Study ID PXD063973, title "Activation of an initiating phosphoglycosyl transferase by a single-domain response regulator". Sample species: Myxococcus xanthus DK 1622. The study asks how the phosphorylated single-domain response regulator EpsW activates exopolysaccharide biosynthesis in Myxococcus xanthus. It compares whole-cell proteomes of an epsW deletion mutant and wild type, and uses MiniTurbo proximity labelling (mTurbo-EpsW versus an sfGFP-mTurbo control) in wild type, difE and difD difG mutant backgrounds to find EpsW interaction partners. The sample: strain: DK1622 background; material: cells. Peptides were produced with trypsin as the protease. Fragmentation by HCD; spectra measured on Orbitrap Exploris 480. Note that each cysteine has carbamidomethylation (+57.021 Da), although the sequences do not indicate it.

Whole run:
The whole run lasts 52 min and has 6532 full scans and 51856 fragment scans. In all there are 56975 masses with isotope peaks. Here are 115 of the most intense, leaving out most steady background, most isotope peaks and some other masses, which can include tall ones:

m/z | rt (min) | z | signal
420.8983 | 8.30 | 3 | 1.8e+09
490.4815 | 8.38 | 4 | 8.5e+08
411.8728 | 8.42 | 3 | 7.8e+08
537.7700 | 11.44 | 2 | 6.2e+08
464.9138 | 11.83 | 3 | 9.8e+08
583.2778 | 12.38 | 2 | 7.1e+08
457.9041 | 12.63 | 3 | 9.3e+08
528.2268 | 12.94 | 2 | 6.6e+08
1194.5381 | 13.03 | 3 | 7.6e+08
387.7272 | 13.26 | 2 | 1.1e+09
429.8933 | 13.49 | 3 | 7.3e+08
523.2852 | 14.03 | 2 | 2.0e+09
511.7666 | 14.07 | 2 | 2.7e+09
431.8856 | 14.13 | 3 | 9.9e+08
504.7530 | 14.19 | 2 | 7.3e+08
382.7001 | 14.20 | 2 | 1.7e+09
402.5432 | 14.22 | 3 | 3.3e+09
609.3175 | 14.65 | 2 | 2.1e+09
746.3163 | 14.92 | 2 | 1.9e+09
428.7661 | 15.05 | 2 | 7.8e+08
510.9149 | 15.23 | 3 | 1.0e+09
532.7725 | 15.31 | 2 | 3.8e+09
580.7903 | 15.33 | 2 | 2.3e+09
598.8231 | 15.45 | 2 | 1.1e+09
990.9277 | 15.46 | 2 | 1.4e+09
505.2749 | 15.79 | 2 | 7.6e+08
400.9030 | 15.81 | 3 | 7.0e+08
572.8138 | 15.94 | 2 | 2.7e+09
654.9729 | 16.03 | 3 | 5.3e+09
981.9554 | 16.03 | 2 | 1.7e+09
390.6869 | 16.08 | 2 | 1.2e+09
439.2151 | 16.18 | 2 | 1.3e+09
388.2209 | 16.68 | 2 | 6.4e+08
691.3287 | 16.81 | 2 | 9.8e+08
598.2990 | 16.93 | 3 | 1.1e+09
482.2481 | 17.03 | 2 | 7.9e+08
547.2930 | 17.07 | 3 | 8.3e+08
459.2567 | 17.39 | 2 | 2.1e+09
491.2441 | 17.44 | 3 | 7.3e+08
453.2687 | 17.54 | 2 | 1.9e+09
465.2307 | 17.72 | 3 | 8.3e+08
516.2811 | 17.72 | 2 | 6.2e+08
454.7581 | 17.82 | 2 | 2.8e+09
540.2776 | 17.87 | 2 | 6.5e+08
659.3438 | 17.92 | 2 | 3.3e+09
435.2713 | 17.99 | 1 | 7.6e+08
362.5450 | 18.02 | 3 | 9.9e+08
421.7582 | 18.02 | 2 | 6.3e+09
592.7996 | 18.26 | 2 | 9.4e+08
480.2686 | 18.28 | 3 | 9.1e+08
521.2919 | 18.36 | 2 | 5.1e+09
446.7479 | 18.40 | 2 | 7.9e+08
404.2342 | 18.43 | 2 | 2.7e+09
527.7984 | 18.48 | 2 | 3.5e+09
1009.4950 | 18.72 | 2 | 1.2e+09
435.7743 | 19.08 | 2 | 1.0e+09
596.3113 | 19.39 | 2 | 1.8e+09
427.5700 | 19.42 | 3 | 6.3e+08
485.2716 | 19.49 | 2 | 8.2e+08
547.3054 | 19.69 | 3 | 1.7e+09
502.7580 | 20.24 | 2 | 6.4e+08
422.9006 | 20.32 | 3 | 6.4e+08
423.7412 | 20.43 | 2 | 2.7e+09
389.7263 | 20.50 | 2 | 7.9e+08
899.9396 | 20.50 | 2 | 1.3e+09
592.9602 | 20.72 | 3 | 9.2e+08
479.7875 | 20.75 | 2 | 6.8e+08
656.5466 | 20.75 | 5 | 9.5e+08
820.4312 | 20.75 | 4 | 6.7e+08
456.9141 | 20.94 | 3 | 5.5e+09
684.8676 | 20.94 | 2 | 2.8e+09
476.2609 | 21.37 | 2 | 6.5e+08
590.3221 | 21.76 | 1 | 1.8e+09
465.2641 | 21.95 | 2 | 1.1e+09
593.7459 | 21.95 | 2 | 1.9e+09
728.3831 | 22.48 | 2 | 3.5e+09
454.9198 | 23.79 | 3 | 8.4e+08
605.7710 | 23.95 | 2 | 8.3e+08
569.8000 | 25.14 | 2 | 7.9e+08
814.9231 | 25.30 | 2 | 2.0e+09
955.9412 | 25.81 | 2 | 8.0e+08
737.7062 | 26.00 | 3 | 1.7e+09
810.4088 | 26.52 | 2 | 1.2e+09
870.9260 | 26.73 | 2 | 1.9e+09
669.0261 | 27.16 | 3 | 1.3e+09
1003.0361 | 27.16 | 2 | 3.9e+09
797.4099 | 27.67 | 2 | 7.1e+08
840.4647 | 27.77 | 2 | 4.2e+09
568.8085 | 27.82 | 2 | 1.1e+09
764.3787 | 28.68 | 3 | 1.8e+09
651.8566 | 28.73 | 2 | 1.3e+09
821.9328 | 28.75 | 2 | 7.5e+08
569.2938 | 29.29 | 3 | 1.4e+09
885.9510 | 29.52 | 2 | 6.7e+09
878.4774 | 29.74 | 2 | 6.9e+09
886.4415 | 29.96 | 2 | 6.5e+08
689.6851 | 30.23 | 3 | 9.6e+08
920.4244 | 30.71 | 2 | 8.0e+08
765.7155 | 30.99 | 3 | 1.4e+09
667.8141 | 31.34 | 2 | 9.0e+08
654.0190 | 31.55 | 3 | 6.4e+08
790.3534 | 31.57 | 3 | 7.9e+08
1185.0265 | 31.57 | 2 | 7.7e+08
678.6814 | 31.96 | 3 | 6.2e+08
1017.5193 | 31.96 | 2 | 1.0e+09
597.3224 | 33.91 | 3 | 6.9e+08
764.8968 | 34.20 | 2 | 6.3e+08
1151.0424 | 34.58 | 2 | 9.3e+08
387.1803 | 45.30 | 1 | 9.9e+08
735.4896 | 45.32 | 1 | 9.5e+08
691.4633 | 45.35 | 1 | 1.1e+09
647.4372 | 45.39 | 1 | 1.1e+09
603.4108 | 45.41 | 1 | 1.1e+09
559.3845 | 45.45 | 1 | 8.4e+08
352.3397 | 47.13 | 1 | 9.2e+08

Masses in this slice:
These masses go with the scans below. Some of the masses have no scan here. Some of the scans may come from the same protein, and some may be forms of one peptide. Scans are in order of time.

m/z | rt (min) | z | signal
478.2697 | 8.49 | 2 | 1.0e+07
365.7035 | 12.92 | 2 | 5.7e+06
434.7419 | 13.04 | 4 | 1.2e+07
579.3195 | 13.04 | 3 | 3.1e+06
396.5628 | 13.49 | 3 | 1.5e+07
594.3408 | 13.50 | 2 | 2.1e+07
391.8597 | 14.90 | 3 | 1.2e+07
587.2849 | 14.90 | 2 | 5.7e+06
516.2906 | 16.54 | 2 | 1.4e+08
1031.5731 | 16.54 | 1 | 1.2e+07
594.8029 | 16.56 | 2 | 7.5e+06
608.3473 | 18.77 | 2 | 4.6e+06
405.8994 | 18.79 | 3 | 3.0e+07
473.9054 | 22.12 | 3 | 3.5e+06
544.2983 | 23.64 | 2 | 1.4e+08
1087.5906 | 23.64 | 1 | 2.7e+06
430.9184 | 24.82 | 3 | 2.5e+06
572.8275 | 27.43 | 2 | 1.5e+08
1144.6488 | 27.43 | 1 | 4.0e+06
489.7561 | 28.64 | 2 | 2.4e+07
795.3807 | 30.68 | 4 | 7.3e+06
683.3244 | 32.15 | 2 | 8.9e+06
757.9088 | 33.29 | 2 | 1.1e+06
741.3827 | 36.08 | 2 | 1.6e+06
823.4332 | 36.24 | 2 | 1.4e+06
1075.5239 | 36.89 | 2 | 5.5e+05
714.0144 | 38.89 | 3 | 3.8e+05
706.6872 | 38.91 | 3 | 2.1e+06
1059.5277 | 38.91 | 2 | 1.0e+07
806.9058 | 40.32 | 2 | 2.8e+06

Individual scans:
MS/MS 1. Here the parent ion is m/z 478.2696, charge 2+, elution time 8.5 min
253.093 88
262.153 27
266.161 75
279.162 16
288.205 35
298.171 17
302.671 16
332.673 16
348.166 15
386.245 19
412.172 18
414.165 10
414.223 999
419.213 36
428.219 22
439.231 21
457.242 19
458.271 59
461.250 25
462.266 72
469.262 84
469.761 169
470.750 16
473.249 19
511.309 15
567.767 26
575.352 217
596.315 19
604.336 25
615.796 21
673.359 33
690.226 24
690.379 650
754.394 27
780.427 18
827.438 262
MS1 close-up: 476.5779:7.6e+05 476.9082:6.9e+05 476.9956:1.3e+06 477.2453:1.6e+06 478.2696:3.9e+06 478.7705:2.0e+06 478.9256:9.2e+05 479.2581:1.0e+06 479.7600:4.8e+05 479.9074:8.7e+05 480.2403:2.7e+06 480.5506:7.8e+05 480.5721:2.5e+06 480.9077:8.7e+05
Possible sequences:
1. KHDLSSLR | almost certain
Source protein: Acetyl-coenzyme A synthetase (acsA, Q1D984)
Annotation: internal-HD at 253.093; b2 at 266.161; y2 at 288.205; y7++ at 414.223; y4 at 462.266; prec-H2O++ at 469.262; prec-NH3++ at 469.761; y5 at 575.352; y6-NH3 at 673.359; y6 at 690.379; y7 at 827.438

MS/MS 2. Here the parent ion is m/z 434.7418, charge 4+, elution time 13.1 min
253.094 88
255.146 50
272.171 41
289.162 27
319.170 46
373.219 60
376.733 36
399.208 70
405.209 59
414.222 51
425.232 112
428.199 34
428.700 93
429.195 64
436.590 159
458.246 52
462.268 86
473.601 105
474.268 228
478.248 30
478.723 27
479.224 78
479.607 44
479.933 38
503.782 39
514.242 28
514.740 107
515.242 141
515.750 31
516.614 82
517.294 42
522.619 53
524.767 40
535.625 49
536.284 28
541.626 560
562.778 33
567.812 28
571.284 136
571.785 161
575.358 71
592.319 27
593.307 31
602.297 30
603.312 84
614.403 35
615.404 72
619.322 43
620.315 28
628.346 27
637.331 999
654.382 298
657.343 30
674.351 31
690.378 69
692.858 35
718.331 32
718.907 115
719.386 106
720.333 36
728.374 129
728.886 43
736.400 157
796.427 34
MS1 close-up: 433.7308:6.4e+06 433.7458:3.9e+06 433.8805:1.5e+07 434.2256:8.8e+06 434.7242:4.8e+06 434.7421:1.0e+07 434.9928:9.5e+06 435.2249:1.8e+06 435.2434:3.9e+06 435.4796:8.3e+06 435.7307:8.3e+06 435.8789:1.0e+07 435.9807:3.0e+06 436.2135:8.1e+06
Compared with scan 1, the neutral mass is about 780.41 Da heavier. Recurring here: that scan's y4, y5, y6 and y7++.
Possible sequences:
1. LGEEPVRKHDLSSLR | almost certain
Source protein: Acetyl-coenzyme A synthetase (acsA, Q1D984)
Annotation: y7++ at 414.222; b4 at 429.195; y11+++ at 436.590; y4 at 462.268; y12+++ at 479.607; y13+++ at 522.619; y14+++ at 541.626; y5 at 575.358; y11++ at 654.382; y6 at 690.378; y12++ at 718.907

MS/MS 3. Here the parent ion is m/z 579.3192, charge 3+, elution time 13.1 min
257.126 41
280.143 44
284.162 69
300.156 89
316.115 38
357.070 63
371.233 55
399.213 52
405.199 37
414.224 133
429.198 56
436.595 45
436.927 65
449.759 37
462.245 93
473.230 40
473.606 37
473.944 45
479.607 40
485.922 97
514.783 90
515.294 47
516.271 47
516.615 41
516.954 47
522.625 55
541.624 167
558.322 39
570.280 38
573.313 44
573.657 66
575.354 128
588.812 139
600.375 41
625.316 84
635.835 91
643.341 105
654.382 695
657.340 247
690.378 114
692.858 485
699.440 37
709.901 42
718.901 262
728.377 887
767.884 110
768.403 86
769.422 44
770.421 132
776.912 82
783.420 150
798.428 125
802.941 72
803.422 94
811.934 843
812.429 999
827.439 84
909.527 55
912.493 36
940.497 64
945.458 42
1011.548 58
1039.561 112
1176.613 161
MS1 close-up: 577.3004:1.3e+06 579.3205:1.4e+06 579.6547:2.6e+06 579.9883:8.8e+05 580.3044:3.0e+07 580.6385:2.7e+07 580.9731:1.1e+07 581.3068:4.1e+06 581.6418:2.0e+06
Same neutral mass as scan 2, in a different charge state and at about the same time. Shared peaks include that scan's b4, y5, y6, y7++, y11++, y12++, y12+++ and y14+++.
Possible sequences:
1. LGEEPVRKHDLSSLR | almost certain
Source protein: Acetyl-coenzyme A synthetase (acsA, Q1D984)
Annotation: b3 at 300.156; internal-GEE at 316.115; y7++ at 414.224; b4 at 429.198; y12+++ at 479.607; b9-H2O++ at 514.783; y14+++ at 541.624; y5-NH3 at 558.322; prec-H2O+++ at 573.313; y5 at 575.354; b6 at 625.316; y11++ at 654.382; y6 at 690.378; y12-H2O++ at 709.901; y12++ at 718.901; y13++ at 783.420; y14-NH3++ at 803.422; y14++ at 811.934; y14++ 13C at 812.429; y7 at 827.439; b8 at 909.527

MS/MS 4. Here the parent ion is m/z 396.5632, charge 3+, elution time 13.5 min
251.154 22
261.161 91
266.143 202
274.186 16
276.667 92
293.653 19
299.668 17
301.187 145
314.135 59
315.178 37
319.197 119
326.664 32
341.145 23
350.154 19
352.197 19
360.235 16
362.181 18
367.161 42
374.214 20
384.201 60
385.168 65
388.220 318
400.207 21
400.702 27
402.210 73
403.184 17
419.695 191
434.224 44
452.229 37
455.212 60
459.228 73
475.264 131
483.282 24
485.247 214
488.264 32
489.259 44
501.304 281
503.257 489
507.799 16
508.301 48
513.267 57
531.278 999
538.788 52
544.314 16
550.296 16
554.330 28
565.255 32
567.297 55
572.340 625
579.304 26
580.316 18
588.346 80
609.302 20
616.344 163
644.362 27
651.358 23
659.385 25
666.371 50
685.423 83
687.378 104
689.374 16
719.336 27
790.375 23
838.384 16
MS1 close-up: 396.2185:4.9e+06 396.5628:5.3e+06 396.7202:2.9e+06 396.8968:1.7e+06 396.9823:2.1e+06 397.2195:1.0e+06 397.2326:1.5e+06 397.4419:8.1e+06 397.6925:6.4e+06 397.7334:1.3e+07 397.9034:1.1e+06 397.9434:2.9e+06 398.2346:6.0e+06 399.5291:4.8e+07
Possible sequences:
1. RTGSTLALSGPK | almost certain
Source protein: Acetyl-coenzyme A synthetase (acsA, Q1D984)
Annotation: y5++ at 251.154; b6-H2O++ at 299.668; y3 at 301.187; b3 at 315.178; a4 at 374.214; b4-H2O at 384.201; y4 at 388.220; b4 at 402.210; a5 at 475.264; b5-H2O at 485.247; y5 at 501.304; b5 at 503.257; y6-H2O at 554.330; y6 at 572.340; a6 at 588.346; b6 at 616.344; a7 at 659.385; y7 at 685.423; b7 at 687.378

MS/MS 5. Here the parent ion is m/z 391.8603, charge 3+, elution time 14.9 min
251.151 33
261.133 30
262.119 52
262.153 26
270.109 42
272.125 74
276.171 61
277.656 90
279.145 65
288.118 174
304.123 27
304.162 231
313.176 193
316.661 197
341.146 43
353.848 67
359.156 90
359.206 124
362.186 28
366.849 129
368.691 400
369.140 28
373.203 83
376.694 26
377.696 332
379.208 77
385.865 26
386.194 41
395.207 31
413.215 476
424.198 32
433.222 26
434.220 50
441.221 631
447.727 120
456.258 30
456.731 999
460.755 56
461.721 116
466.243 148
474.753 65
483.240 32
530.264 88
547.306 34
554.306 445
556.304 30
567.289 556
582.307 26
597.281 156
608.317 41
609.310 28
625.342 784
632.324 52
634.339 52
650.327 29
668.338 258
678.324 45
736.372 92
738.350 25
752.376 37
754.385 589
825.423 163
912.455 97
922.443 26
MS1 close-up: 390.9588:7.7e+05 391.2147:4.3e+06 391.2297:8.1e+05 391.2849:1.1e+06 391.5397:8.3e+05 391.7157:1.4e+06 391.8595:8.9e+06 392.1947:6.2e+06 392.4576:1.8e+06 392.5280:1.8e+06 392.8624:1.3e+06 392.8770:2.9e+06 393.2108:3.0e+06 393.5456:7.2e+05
Possible sequences:
1. GGFSAEALHER | almost certain
Source protein: Acetyl-coenzyme A synthetase (acsA, Q1D984)
Annotation: internal-LH at 251.151; b3 at 262.119; internal-SAE-H2O at 270.109; internal-AEA at 272.125; y4++ at 277.656; internal-SAE at 288.118; y2 at 304.162; y5++ at 313.176; y9+++ at 353.848; internal-SAEA at 359.156; y6-H2O++ at 368.691; y6++ at 377.696; y7++ at 413.215; y3-NH3 at 424.198; y3 at 441.221; y8-H2O++ at 447.727; y8++ at 456.731; y9++ at 530.264; y4 at 554.306; y5-NH3 at 608.317; y5 at 625.342; y6-H2O at 736.372; y6 at 754.385; y7 at 825.423; y8 at 912.455

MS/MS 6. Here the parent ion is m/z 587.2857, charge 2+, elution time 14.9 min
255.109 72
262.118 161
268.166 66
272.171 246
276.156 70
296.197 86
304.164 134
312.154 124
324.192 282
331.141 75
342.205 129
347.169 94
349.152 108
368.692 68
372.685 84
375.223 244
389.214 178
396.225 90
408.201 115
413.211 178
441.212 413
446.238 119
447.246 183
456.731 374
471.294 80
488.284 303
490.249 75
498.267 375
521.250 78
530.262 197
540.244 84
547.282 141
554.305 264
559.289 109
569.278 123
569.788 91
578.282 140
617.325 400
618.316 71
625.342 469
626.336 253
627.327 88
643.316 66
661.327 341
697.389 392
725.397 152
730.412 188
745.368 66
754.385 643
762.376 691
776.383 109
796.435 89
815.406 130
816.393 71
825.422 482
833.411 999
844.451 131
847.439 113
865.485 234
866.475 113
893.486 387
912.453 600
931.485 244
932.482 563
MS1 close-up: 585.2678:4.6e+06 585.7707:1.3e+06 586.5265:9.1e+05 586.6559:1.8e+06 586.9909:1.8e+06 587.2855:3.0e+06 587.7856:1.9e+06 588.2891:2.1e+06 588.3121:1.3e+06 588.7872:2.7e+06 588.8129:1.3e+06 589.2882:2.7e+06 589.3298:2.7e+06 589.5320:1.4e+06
Same neutral mass as scan 5, at another charge and at about the same time. Recurring here: scan 5's y4, y5, y6, y7, y7++, y8, y8++ and y9++.
Possible sequences:
1. GGFSAEALHER | almost certain
Source protein: Acetyl-coenzyme A synthetase (acsA, Q1D984)
Annotation: b3 at 262.118; y2 at 304.164; b4-H2O at 331.141; b4 at 349.152; y6-H2O++ at 368.692; y7++ at 413.211; y8++ at 456.731; y9++ at 530.262; y4 at 554.305; prec-H2O++ at 578.282; y5 at 625.342; y6 at 754.385; y7 at 825.422; y8 at 912.453

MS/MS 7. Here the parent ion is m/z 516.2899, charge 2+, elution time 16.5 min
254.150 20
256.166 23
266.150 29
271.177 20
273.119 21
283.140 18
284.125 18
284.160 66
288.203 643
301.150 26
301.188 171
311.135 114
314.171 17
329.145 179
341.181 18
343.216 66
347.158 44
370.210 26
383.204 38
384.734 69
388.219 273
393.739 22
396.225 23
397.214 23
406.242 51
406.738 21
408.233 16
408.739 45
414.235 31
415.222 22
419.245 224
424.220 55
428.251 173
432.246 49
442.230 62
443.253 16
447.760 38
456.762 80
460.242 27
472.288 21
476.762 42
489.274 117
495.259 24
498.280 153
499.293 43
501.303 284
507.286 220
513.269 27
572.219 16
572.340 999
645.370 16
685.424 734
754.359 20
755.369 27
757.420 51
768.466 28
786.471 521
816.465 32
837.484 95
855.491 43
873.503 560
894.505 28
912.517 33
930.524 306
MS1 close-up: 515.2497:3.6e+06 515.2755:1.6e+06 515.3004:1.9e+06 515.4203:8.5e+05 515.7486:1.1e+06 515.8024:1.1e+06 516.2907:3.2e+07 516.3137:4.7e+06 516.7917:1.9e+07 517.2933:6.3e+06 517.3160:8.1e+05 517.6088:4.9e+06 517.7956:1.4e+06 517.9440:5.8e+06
Relative to scan 4, this peptide measures about 156.10 Da lighter. Shared peaks include that scan's y3, y4, y5, y6 and y7. Moved by the same mass: that scan's b5 to 347.158 (b4 here), b6 to 460.242 (b5 here).
Possible sequences:
1. TGSTLALSGPK | almost certain
Source protein: Acetyl-coenzyme A synthetase (acsA, Q1D984)
Annotation: y3-NH3 at 284.160; y3 at 301.188; b4-H2O at 329.145; y7++ at 343.216; b4 at 347.158; y4-H2O at 370.210; y8-H2O++ at 384.734; y4 at 388.219; y8++ at 393.739; y9-H2O++ at 428.251; a5 at 432.246; b5-H2O at 442.230; y10-H2O++ at 456.762; b5 at 460.242; y5 at 501.303; prec-H2O++ at 507.286; b6-H2O at 513.269; y6 at 572.340; y7 at 685.424; y8-H2O at 768.466; y8 at 786.471; y9-H2O at 855.491; y9 at 873.503; y10-H2O at 912.517; y10 at 930.524

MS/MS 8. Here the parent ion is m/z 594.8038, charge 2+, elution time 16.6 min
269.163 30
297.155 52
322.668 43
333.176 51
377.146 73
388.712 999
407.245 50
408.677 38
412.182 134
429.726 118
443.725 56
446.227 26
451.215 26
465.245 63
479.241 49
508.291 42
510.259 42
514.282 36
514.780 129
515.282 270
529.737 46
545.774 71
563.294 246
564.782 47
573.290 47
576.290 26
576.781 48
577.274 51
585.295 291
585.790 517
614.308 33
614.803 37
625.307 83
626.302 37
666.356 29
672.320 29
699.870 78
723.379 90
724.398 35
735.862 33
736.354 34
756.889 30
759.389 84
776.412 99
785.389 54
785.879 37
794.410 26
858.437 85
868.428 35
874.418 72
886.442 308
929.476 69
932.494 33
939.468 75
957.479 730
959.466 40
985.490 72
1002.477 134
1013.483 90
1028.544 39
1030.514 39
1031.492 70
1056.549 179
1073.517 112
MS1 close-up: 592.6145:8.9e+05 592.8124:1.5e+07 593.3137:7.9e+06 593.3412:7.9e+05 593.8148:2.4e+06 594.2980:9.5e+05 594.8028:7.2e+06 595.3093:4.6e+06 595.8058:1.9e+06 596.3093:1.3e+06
Possible sequences:
1. GVLHTTGGYAVN | almost certain
Source protein: Acetyl-coenzyme A synthetase (acsA, Q1D984)
Annotation: b4 at 407.245; b9++ at 443.725; y9-H2O++ at 451.215; b10++ at 479.241; b5 at 508.291; b7 at 666.356; b8 at 723.379; b9-H2O at 868.428; b9 at 886.442; b10-H2O at 939.468; b10 at 957.479; b11 at 1056.549

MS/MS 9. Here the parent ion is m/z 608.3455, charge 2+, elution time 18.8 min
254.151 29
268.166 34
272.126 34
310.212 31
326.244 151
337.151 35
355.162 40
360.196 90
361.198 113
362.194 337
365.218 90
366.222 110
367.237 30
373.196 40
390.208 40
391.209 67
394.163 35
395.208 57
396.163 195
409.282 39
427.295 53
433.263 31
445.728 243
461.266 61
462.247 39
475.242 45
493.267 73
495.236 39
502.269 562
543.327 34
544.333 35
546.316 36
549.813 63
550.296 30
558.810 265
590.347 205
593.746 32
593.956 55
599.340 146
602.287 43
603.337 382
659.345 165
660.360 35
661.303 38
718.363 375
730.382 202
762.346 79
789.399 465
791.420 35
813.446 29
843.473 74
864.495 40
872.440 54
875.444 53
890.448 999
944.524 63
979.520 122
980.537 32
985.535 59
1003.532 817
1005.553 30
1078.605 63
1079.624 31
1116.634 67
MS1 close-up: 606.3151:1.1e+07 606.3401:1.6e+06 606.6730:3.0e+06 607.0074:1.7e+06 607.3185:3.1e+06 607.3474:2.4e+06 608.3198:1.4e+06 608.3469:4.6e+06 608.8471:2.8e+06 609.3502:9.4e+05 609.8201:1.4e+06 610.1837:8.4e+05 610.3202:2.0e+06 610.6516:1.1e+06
Possible sequences:
1. VLLTADGGWRK | almost certain
Source protein: Acetyl-coenzyme A synthetase (acsA, Q1D984)
Annotation: b3 at 326.244; y7++ at 395.208; b4-H2O at 409.282; b4 at 427.295; y8++ at 445.728; y9-H2O++ at 493.267; y9++ at 502.269; y4 at 546.316; y10-H2O++ at 549.813; y10-NH3++ at 550.296; y10++ at 558.810; prec-H2O++ at 599.340; y5 at 603.337; y6 at 718.363; y7 at 789.399; y8-H2O at 872.440; y8 at 890.448; y9 at 1003.532

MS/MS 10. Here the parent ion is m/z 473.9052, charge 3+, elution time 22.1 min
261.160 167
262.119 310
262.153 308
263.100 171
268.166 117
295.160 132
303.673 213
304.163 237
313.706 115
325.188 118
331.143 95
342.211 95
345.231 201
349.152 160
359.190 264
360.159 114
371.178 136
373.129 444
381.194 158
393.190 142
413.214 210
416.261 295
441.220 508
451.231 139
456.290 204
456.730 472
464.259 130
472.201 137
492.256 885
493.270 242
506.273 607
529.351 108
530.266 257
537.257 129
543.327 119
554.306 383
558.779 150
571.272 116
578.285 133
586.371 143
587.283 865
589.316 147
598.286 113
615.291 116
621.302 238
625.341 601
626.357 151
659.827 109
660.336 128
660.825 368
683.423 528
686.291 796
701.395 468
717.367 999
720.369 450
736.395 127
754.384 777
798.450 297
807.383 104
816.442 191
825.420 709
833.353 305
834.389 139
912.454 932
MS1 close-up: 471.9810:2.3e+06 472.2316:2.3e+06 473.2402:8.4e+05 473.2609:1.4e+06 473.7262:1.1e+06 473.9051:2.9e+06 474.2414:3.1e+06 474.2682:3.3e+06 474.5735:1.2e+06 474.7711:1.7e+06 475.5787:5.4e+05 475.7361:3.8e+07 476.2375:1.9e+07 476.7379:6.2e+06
Against scan 5, the neutral mass is about 246.13 Da heavier. The peaks in common include that scan's y4, y5, y6, y7, y7++, y8, y8++ and y9++.
Possible sequences:
1. VFGGFSAEALHER | almost certain
Source protein: Acetyl-coenzyme A synthetase (acsA, Q1D984)
Annotation: internal-FGG at 262.119; b3 at 304.163; internal-GGFS at 349.152; y7++ at 413.214; y3 at 441.220; internal-EALH at 451.231; y8++ at 456.730; y9++ at 530.266; y4 at 554.306; b11++ at 558.779; y11-H2O++ at 578.285; y11++ at 587.283; y5 at 625.341; y12++ at 660.825; y6 at 754.384; y7 at 825.420; y8 at 912.454

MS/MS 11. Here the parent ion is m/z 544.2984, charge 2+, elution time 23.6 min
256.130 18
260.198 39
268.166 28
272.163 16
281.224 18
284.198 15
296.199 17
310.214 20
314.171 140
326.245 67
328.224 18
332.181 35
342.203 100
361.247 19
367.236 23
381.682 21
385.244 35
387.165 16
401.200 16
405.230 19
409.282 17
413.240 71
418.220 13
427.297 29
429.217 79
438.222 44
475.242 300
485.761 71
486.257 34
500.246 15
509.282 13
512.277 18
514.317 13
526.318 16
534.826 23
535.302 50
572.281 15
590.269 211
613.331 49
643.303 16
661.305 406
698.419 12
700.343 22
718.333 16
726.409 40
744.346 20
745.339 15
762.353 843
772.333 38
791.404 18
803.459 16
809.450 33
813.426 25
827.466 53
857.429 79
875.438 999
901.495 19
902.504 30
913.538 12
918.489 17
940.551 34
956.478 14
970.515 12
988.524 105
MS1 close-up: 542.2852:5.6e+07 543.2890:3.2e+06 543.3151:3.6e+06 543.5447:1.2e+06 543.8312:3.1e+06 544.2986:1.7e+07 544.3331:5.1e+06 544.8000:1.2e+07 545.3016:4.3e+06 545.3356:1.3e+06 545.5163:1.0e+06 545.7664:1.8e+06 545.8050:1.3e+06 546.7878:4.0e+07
Relative to scan 9, the neutral mass is about 128.09 Da lighter. The peaks in common include that scan's b3 and b4. Moved by the same mass: that scan's y4 to 418.220 (y3 here), y5 to 475.242 (y4 here), y6 to 590.269 (y5 here), y7 to 661.305 (y6 here), y8 to 762.353 (y7 here).
Possible sequences:
1. VLLTADGGWR | almost certain
Source protein: Acetyl-coenzyme A synthetase (acsA, Q1D984)
Annotation: internal-LLT-H2O at 310.214; b3 at 326.245; internal-LLT at 328.224; y7++ at 381.682; b4-H2O at 409.282; y3 at 418.220; b4 at 427.297; y8-H2O++ at 429.217; y8++ at 438.222; y4 at 475.242; y9-H2O++ at 485.761; y9-NH3++ at 486.257; y5 at 590.269; y6 at 661.305; y7-H2O at 744.346; y7 at 762.353; y8-H2O at 857.429; y8 at 875.438; y9-H2O at 970.515; y9 at 988.524

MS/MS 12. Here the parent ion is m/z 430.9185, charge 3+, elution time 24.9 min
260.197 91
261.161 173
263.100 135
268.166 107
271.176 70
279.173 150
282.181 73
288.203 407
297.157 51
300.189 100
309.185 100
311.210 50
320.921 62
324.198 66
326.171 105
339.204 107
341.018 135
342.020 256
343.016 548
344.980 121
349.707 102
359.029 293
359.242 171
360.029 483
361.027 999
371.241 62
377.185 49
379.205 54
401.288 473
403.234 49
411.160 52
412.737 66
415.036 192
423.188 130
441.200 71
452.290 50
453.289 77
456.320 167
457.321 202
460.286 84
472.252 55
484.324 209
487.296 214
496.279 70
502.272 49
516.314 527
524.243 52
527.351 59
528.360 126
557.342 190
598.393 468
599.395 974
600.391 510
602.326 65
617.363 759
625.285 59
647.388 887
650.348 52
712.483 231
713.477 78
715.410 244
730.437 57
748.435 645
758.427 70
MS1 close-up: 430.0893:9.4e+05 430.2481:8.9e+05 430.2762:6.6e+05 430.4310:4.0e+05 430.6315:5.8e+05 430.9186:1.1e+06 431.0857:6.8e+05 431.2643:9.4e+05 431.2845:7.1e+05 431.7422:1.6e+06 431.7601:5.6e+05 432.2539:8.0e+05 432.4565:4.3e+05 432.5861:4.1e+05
Possible sequences:
1. ATILYTAPTAIR | about even
2. ATILYTAPTALR | about even
Source protein: Acetyl-coenzyme A synthetase (acsA, Q1D984)
Annotation (best match): b3-H2O at 268.166; y2-NH3 at 271.176; y5++ at 279.173; y2 at 288.203; y3 at 359.242; y4 at 460.286; y5 at 557.342
Probable second peptide in the scan: FLAAPVLK (2+, m/z 429.78): y2 at 260.197; b2 at 261.161; b4 at 403.234; y4 at 456.320; y5 at 527.351; y6 at 598.393

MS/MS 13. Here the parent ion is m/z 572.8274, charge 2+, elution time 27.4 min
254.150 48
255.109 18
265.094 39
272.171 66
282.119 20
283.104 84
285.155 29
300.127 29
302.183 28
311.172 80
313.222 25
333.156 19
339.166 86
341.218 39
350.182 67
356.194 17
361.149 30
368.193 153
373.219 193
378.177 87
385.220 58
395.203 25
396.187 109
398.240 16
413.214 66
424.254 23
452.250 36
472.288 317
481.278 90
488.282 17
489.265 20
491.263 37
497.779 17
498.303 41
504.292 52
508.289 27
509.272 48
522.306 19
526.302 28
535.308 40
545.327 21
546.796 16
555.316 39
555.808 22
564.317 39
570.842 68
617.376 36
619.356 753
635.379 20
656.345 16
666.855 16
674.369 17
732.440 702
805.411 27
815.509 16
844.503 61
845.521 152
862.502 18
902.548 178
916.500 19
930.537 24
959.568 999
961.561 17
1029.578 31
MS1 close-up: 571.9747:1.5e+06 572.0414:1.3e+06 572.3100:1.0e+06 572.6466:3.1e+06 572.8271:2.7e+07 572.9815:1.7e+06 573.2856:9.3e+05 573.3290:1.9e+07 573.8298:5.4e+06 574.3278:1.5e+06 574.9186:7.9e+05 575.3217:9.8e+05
Possible sequences:
1. GQGGLLFVTRP | almost certain
Source protein: Acetyl-coenzyme A synthetase (acsA, Q1D984)
Annotation: y2 at 272.171; b4-H2O at 282.119; b4-NH3 at 283.104; b4 at 300.127; internal-GGLL at 341.218; y3-NH3 at 356.194; y3 at 373.219; a5 at 385.220; b5-H2O at 395.203; b5-NH3 at 396.187; b5 at 413.214; y4 at 472.288; a6 at 498.303; internal-FVTR at 504.292; b6-H2O at 508.289; b6-NH3 at 509.272; b6 at 526.302; y10-H2O++ at 535.308; prec-NH3++ at 564.317; y5 at 619.356; b7-NH3 at 656.345; y6 at 732.440; y7 at 845.521; y8 at 902.548; y9 at 959.568; b10 at 1029.578

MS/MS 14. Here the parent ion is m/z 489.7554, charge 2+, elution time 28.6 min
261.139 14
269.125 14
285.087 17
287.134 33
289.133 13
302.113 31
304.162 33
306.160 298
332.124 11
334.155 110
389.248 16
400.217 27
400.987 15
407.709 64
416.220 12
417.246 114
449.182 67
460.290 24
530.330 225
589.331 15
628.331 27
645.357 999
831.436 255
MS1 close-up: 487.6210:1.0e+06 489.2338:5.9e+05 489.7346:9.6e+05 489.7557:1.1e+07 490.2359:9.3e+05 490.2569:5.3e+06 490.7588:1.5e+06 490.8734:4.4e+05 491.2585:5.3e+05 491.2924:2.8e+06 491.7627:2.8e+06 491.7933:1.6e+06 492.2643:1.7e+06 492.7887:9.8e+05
Possible sequences:
1. FWDIIER | almost certain
Source protein: Acetyl-coenzyme A synthetase (acsA, Q1D984)
Annotation: y2-NH3 at 287.134; internal-WD at 302.113; y2 at 304.162; a2 at 306.160; b2 at 334.155; y3-NH3 at 400.217; y6-NH3++ at 407.709; y6++ at 416.220; y3 at 417.246; b3 at 449.182; y4 at 530.330; y5-NH3 at 628.331; y5 at 645.357; y6 at 831.436

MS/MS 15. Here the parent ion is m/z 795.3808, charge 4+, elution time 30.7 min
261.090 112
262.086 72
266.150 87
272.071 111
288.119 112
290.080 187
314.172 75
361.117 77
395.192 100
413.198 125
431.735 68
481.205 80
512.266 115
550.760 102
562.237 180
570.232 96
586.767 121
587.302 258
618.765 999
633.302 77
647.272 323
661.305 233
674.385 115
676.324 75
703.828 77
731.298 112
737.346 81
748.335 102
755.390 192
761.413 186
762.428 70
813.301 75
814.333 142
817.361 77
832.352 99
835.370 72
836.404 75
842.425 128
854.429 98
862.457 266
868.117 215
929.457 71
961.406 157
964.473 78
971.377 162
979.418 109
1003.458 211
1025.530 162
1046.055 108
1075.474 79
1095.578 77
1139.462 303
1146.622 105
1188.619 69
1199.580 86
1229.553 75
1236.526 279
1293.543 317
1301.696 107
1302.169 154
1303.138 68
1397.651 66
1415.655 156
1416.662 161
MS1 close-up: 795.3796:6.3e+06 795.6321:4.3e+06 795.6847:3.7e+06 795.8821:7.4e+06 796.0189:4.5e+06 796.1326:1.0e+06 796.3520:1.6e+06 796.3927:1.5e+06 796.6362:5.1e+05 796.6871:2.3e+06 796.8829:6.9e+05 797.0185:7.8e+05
Possible sequences:
1. SAECEPEWVESEHPLFILYTSGSTGKPK | highly likely
Source protein: Acetyl-coenzyme A synthetase (acsA, Q1D984)
Annotation: b3 at 288.119; y9++ at 431.735; y7 at 674.385; y8 at 761.413; y9 at 862.457; y23+++ at 868.117; y25+++ at 964.473; y10 at 1025.530; y19++ at 1046.055; y20++ at 1095.578; y21++ at 1188.619

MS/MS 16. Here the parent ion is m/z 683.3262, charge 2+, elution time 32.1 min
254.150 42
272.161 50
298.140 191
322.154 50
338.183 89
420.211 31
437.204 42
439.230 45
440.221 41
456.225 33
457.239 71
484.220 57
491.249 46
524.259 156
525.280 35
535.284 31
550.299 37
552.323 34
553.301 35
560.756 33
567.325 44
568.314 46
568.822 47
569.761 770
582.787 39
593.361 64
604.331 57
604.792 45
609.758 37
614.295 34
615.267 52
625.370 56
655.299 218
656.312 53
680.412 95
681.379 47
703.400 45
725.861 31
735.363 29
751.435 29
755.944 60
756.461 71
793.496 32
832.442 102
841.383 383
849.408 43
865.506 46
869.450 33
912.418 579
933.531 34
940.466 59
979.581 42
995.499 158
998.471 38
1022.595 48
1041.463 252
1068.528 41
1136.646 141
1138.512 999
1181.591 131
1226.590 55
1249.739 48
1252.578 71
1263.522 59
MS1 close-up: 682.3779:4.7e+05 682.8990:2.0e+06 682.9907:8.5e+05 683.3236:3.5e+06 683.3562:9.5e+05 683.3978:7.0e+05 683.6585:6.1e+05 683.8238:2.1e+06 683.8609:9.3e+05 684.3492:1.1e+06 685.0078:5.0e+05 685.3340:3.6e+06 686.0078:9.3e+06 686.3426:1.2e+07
Possible sequences:
1. INPEAWMWYR | almost certain
Source protein: Acetyl-coenzyme A synthetase (acsA, Q1D984)
Annotation: internal-PEA at 298.140; y2 at 338.183; b4-NH3 at 437.204; internal-PEAW at 484.220; y3 at 524.259; y8-H2O++ at 560.756; y8++ at 569.761; y4 at 655.299; y5 at 841.383; y6 at 912.418; y7 at 1041.463; y8 at 1138.512

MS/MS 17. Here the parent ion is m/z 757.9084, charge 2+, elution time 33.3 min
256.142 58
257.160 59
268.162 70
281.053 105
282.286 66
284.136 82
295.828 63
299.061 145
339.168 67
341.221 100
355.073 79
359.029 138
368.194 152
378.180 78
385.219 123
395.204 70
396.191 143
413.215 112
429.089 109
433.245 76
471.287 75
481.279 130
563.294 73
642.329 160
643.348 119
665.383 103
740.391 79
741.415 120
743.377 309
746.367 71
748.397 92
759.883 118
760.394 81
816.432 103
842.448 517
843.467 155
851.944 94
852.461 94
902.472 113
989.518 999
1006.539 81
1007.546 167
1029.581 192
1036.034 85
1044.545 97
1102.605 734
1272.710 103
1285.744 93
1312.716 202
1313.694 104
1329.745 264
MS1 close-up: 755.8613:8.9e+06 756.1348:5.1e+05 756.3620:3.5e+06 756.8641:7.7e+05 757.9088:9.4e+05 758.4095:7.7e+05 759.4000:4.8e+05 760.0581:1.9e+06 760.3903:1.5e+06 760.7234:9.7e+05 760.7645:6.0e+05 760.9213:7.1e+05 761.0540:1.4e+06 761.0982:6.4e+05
Relative to scan 13, the neutral mass is about 370.16 Da heavier. Shared peaks include scan 13's b5 and b10. Shifted by that mass: scan 13's y2 to 642.329 (y5 here), y3 to 743.377 (y6 here), y4 to 842.448 (y7 here), y5 to 989.518 (y8 here), y6 to 1102.605 (y9 here).
Possible sequences:
1. GQGGLLFVTRPWPS | almost certain
Source protein: Acetyl-coenzyme A synthetase (acsA, Q1D984)
Annotation: internal-GGLL at 341.221; a5 at 385.219; b5-H2O at 395.204; b5-NH3 at 396.191; b5 at 413.215; y5 at 642.329; y6 at 743.377; y7 at 842.448; y8 at 989.518; b10 at 1029.581; y9 at 1102.605; y11 at 1272.710; b12 at 1312.716; y12 at 1329.745

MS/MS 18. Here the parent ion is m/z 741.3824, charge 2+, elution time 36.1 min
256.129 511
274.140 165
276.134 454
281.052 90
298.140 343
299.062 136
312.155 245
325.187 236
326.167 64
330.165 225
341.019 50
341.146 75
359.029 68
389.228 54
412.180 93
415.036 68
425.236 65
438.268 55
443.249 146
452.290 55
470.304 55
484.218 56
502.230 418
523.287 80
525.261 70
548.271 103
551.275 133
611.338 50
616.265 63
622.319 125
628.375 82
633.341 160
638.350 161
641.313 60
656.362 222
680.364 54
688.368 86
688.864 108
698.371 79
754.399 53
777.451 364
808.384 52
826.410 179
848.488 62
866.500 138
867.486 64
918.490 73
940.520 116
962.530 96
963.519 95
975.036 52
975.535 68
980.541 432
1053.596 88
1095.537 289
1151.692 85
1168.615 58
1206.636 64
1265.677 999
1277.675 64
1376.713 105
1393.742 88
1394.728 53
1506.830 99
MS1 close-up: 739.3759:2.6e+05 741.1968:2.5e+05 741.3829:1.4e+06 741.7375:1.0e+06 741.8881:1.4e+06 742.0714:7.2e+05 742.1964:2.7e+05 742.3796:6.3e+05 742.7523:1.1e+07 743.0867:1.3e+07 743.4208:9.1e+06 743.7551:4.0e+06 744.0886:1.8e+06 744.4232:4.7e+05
Possible sequences:
1. LLGSVGEPINPEAW | highly likely
Source protein: Acetyl-coenzyme A synthetase (acsA, Q1D984)
Annotation: y2 at 276.134; internal-PEA at 298.140; internal-PIN at 325.187; internal-NPE at 341.146; internal-NPEA at 412.180; b5-H2O at 452.290; y4-H2O at 484.218; y4 at 502.230; internal-PINPEA at 622.319; b7-H2O at 638.350; b7 at 656.362; y7 at 826.410; b9-H2O at 848.488; b9 at 866.500; b10-H2O at 962.530; b10-NH3 at 963.519; b10 at 980.541; b12 at 1206.636; b13 at 1277.675

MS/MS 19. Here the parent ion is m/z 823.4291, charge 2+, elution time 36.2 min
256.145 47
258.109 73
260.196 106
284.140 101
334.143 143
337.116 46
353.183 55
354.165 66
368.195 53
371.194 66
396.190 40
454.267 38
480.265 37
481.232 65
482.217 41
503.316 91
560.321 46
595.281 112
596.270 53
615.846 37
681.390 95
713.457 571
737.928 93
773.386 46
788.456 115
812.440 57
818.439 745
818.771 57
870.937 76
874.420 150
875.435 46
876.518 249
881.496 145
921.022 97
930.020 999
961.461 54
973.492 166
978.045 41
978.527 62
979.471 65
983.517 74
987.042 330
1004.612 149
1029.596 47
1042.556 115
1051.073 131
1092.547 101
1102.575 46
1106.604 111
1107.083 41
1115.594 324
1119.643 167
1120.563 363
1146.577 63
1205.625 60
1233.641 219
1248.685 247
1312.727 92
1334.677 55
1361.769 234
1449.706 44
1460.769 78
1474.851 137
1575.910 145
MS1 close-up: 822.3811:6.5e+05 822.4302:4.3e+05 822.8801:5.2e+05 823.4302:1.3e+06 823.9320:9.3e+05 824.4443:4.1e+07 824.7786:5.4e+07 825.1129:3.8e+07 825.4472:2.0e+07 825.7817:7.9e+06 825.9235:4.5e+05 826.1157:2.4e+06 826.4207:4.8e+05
Compared with scan 17, the neutral mass is about 131.04 Da heavier. The peaks in common include scan 17's b10 and b12. Shifted by that mass: scan 17's y5 to 773.386 (y6 here), y6 to 874.420 (y7 here), y7 to 973.492 (y8 here), y8 to 1120.563 (y9 here), y9 to 1233.641 (y10 here).
Possible sequences:
1. GQGGLLFVTRPWPSM | almost certain
Source protein: Acetyl-coenzyme A synthetase (acsA, Q1D984)
Annotation: y3 at 334.143; b5-NH3 at 396.190; y6 at 773.386; y7 at 874.420; y8 at 973.492; b10 at 1029.596; y9 at 1120.563; y10 at 1233.641; b12 at 1312.727; y13 at 1460.769

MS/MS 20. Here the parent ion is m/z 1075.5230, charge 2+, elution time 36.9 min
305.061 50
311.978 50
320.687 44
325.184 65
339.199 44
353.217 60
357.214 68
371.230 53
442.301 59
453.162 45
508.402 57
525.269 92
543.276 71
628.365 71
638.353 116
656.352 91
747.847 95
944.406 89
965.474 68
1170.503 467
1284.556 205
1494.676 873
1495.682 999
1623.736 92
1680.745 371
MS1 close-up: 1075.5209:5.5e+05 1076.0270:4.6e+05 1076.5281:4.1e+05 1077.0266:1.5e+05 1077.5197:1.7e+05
Possible sequences:
1. LLGSVGEPINPEAW(+15.99)M(+15.99)WYR | less likely
2. LLGSVGEPINPEAWM(+15.99)W(+15.99)YR | less likely
Source protein: Acetyl-coenzyme A synthetase (acsA, Q1D984), if the peptide is right
Annotation (best match): internal-PIN at 325.184; b4-H2O at 353.217; internal-LGSV at 357.214; b4 at 371.230; a7 at 628.365; b7-H2O at 638.353; b7 at 656.352; y11++ at 747.847; y6 at 944.406; y8 at 1170.503; y9 at 1284.556; y11 at 1494.676; y11 13C at 1495.682; y12 at 1623.736; y13 at 1680.745

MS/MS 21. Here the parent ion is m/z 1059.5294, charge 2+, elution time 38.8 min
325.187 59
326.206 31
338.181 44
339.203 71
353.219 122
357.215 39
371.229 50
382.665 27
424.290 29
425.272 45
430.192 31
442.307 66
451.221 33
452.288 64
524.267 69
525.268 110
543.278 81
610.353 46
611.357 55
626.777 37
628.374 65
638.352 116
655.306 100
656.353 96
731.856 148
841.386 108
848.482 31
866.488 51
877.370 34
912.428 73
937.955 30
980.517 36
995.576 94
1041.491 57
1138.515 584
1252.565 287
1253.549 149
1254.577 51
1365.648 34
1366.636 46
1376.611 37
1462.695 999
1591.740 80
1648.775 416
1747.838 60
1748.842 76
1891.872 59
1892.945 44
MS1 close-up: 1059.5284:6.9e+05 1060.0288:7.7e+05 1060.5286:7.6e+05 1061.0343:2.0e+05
Compared with scan 18, this peptide measures about 636.29 Da heavier. Shared peaks include scan 18's b7 and b9. Shifted by that mass: that scan's y2 to 912.428 (y6 here), y4 to 1138.515 (y8 here), y7 to 1462.695 (y11 here).
Possible sequences:
1. LLGSVGEPINPEAWMWYR | almost certain
Source protein: Acetyl-coenzyme A synthetase (acsA, Q1D984)
Annotation: internal-PIN at 325.187; y2 at 338.181; b4-H2O at 353.219; internal-LGSV at 357.215; b4 at 371.229; b5-H2O at 452.288; y3 at 524.267; y9++ at 626.777; b7-H2O at 638.352; y4 at 655.306; b7 at 656.353; y11++ at 731.856; y5 at 841.386; b9-H2O at 848.482; b9 at 866.488; y6 at 912.428; y8 at 1138.515; y9 at 1252.565; y10 at 1365.648; y11 at 1462.695; y12 at 1591.740; y13 at 1648.775; y14 at 1747.838; y14 13C at 1748.842; y16 at 1891.872

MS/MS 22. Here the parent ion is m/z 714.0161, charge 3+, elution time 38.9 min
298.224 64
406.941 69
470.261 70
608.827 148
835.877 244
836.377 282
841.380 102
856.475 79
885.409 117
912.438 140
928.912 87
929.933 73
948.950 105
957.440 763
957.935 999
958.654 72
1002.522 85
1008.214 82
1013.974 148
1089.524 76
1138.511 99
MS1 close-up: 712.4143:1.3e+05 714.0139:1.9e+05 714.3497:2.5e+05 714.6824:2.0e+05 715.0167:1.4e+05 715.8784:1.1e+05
Possible sequences:
1. LLGSVGEPINPEAWMWYR with a sodium ion in place of a proton (+21.982 Da); the site is not settled | about even
Source protein: Acetyl-coenzyme A synthetase (acsA, Q1D984), if the peptide is right
Annotation: y13++ at 835.877; y13++ 13C at 836.377; y5 at 841.380; y14++ at 885.409; y15++ at 928.912; y16++ at 957.440; y16++ 13C at 957.935; b10 at 1002.522; y17++ at 1013.974; y8 at 1138.511

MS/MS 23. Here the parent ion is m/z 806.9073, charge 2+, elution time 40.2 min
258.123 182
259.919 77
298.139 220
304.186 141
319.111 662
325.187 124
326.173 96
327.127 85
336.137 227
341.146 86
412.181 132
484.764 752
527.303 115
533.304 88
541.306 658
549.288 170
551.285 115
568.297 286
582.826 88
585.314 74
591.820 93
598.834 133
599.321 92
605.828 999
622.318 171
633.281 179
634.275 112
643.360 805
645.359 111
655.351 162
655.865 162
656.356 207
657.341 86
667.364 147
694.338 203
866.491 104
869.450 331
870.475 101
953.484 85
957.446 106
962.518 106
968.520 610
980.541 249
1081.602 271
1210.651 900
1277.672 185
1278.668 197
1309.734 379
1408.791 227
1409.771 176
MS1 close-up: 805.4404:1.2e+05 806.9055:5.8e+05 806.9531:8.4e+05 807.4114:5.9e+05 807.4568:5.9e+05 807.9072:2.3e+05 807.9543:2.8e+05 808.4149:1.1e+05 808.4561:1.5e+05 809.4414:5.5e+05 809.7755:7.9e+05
Compared with scan 18, the neutral mass is about 131.05 Da heavier. The peaks in common include scan 18's b7, b9, b10 and b13. Moved by the same mass: scan 18's y4 to 633.281 (y5 here), y7 to 957.446 (y8 here).
Possible sequences:
1. LLGSVGEPINPEAWM | more likely than not
Source protein: Acetyl-coenzyme A synthetase (acsA, Q1D984), if the peptide is right
Annotation: y2 at 336.137; y5 at 633.281; b7 at 656.356; b9 at 866.491; y8 at 957.446; b10-H2O at 962.518; b10 at 980.541; b13 at 1277.672; b13 13C at 1278.668

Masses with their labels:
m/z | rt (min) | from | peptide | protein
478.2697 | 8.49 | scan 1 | KHDLSSLR | acsA
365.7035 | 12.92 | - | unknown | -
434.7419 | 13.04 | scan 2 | LGEEPVRKHDLSSLR | acsA
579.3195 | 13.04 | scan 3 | LGEEPVRKHDLSSLR | acsA
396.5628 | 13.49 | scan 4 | RTGSTLALSGPK | acsA
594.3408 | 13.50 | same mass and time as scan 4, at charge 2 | RTGSTLALSGPK | acsA
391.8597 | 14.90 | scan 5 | GGFSAEALHER | acsA
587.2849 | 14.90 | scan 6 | GGFSAEALHER | acsA
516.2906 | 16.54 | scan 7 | TGSTLALSGPK | acsA
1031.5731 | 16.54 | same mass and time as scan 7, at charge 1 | TGSTLALSGPK | acsA
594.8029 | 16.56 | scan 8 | GVLHTTGGYAVN | acsA
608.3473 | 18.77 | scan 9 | VLLTADGGWRK | acsA
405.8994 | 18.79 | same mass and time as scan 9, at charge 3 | VLLTADGGWRK | acsA
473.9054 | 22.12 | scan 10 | VFGGFSAEALHER | acsA
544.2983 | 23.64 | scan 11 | VLLTADGGWR | acsA
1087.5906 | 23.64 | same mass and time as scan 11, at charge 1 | VLLTADGGWR | acsA
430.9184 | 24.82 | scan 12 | ATILYTAPTAIR (I or L uncertain) | acsA
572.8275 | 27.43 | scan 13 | GQGGLLFVTRP | acsA
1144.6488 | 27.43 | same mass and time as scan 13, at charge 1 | GQGGLLFVTRP | acsA
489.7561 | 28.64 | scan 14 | FWDIIER | acsA
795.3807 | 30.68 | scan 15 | SAECEPEWVESEHPLFILYTSGSTGKPK | acsA
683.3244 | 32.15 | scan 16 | INPEAWMWYR | acsA
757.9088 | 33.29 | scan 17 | GQGGLLFVTRPWPS | acsA
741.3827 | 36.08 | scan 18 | LLGSVGEPINPEAW | acsA
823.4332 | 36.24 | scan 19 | GQGGLLFVTRPWPSM | acsA
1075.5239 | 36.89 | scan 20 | LLGSVGEPINPEAW(+15.99)M(+15.99)WYR (only a guess) | acsA, if the peptide is right
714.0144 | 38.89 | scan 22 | LLGSVGEPINPEAWMWYR, carrying a sodium ion in place of a proton (+21.982 Da) at an undetermined site (only a guess) | acsA, if the peptide is right
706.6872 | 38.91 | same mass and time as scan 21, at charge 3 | LLGSVGEPINPEAWMWYR | acsA
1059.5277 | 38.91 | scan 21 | LLGSVGEPINPEAWMWYR | acsA
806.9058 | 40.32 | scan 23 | LLGSVGEPINPEAWM (uncertain) | acsA, if the peptide is right

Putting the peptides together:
- Scans 1, 2, 3, 4, 5, 6, 7, 8, 9, 10, 11, 12, 13, 14, 15, 16, 17, 18, 19 and 21: 18 peptides of Acetyl-coenzyme A synthetase (acsA, Q1D984). These scans cover residues 177-189, 197-207, 235-246, 258-297, 355-361, 364-375, 380-412 and 472-486 of its 658 residues. Scans 20, 22 and 23 may belong here too.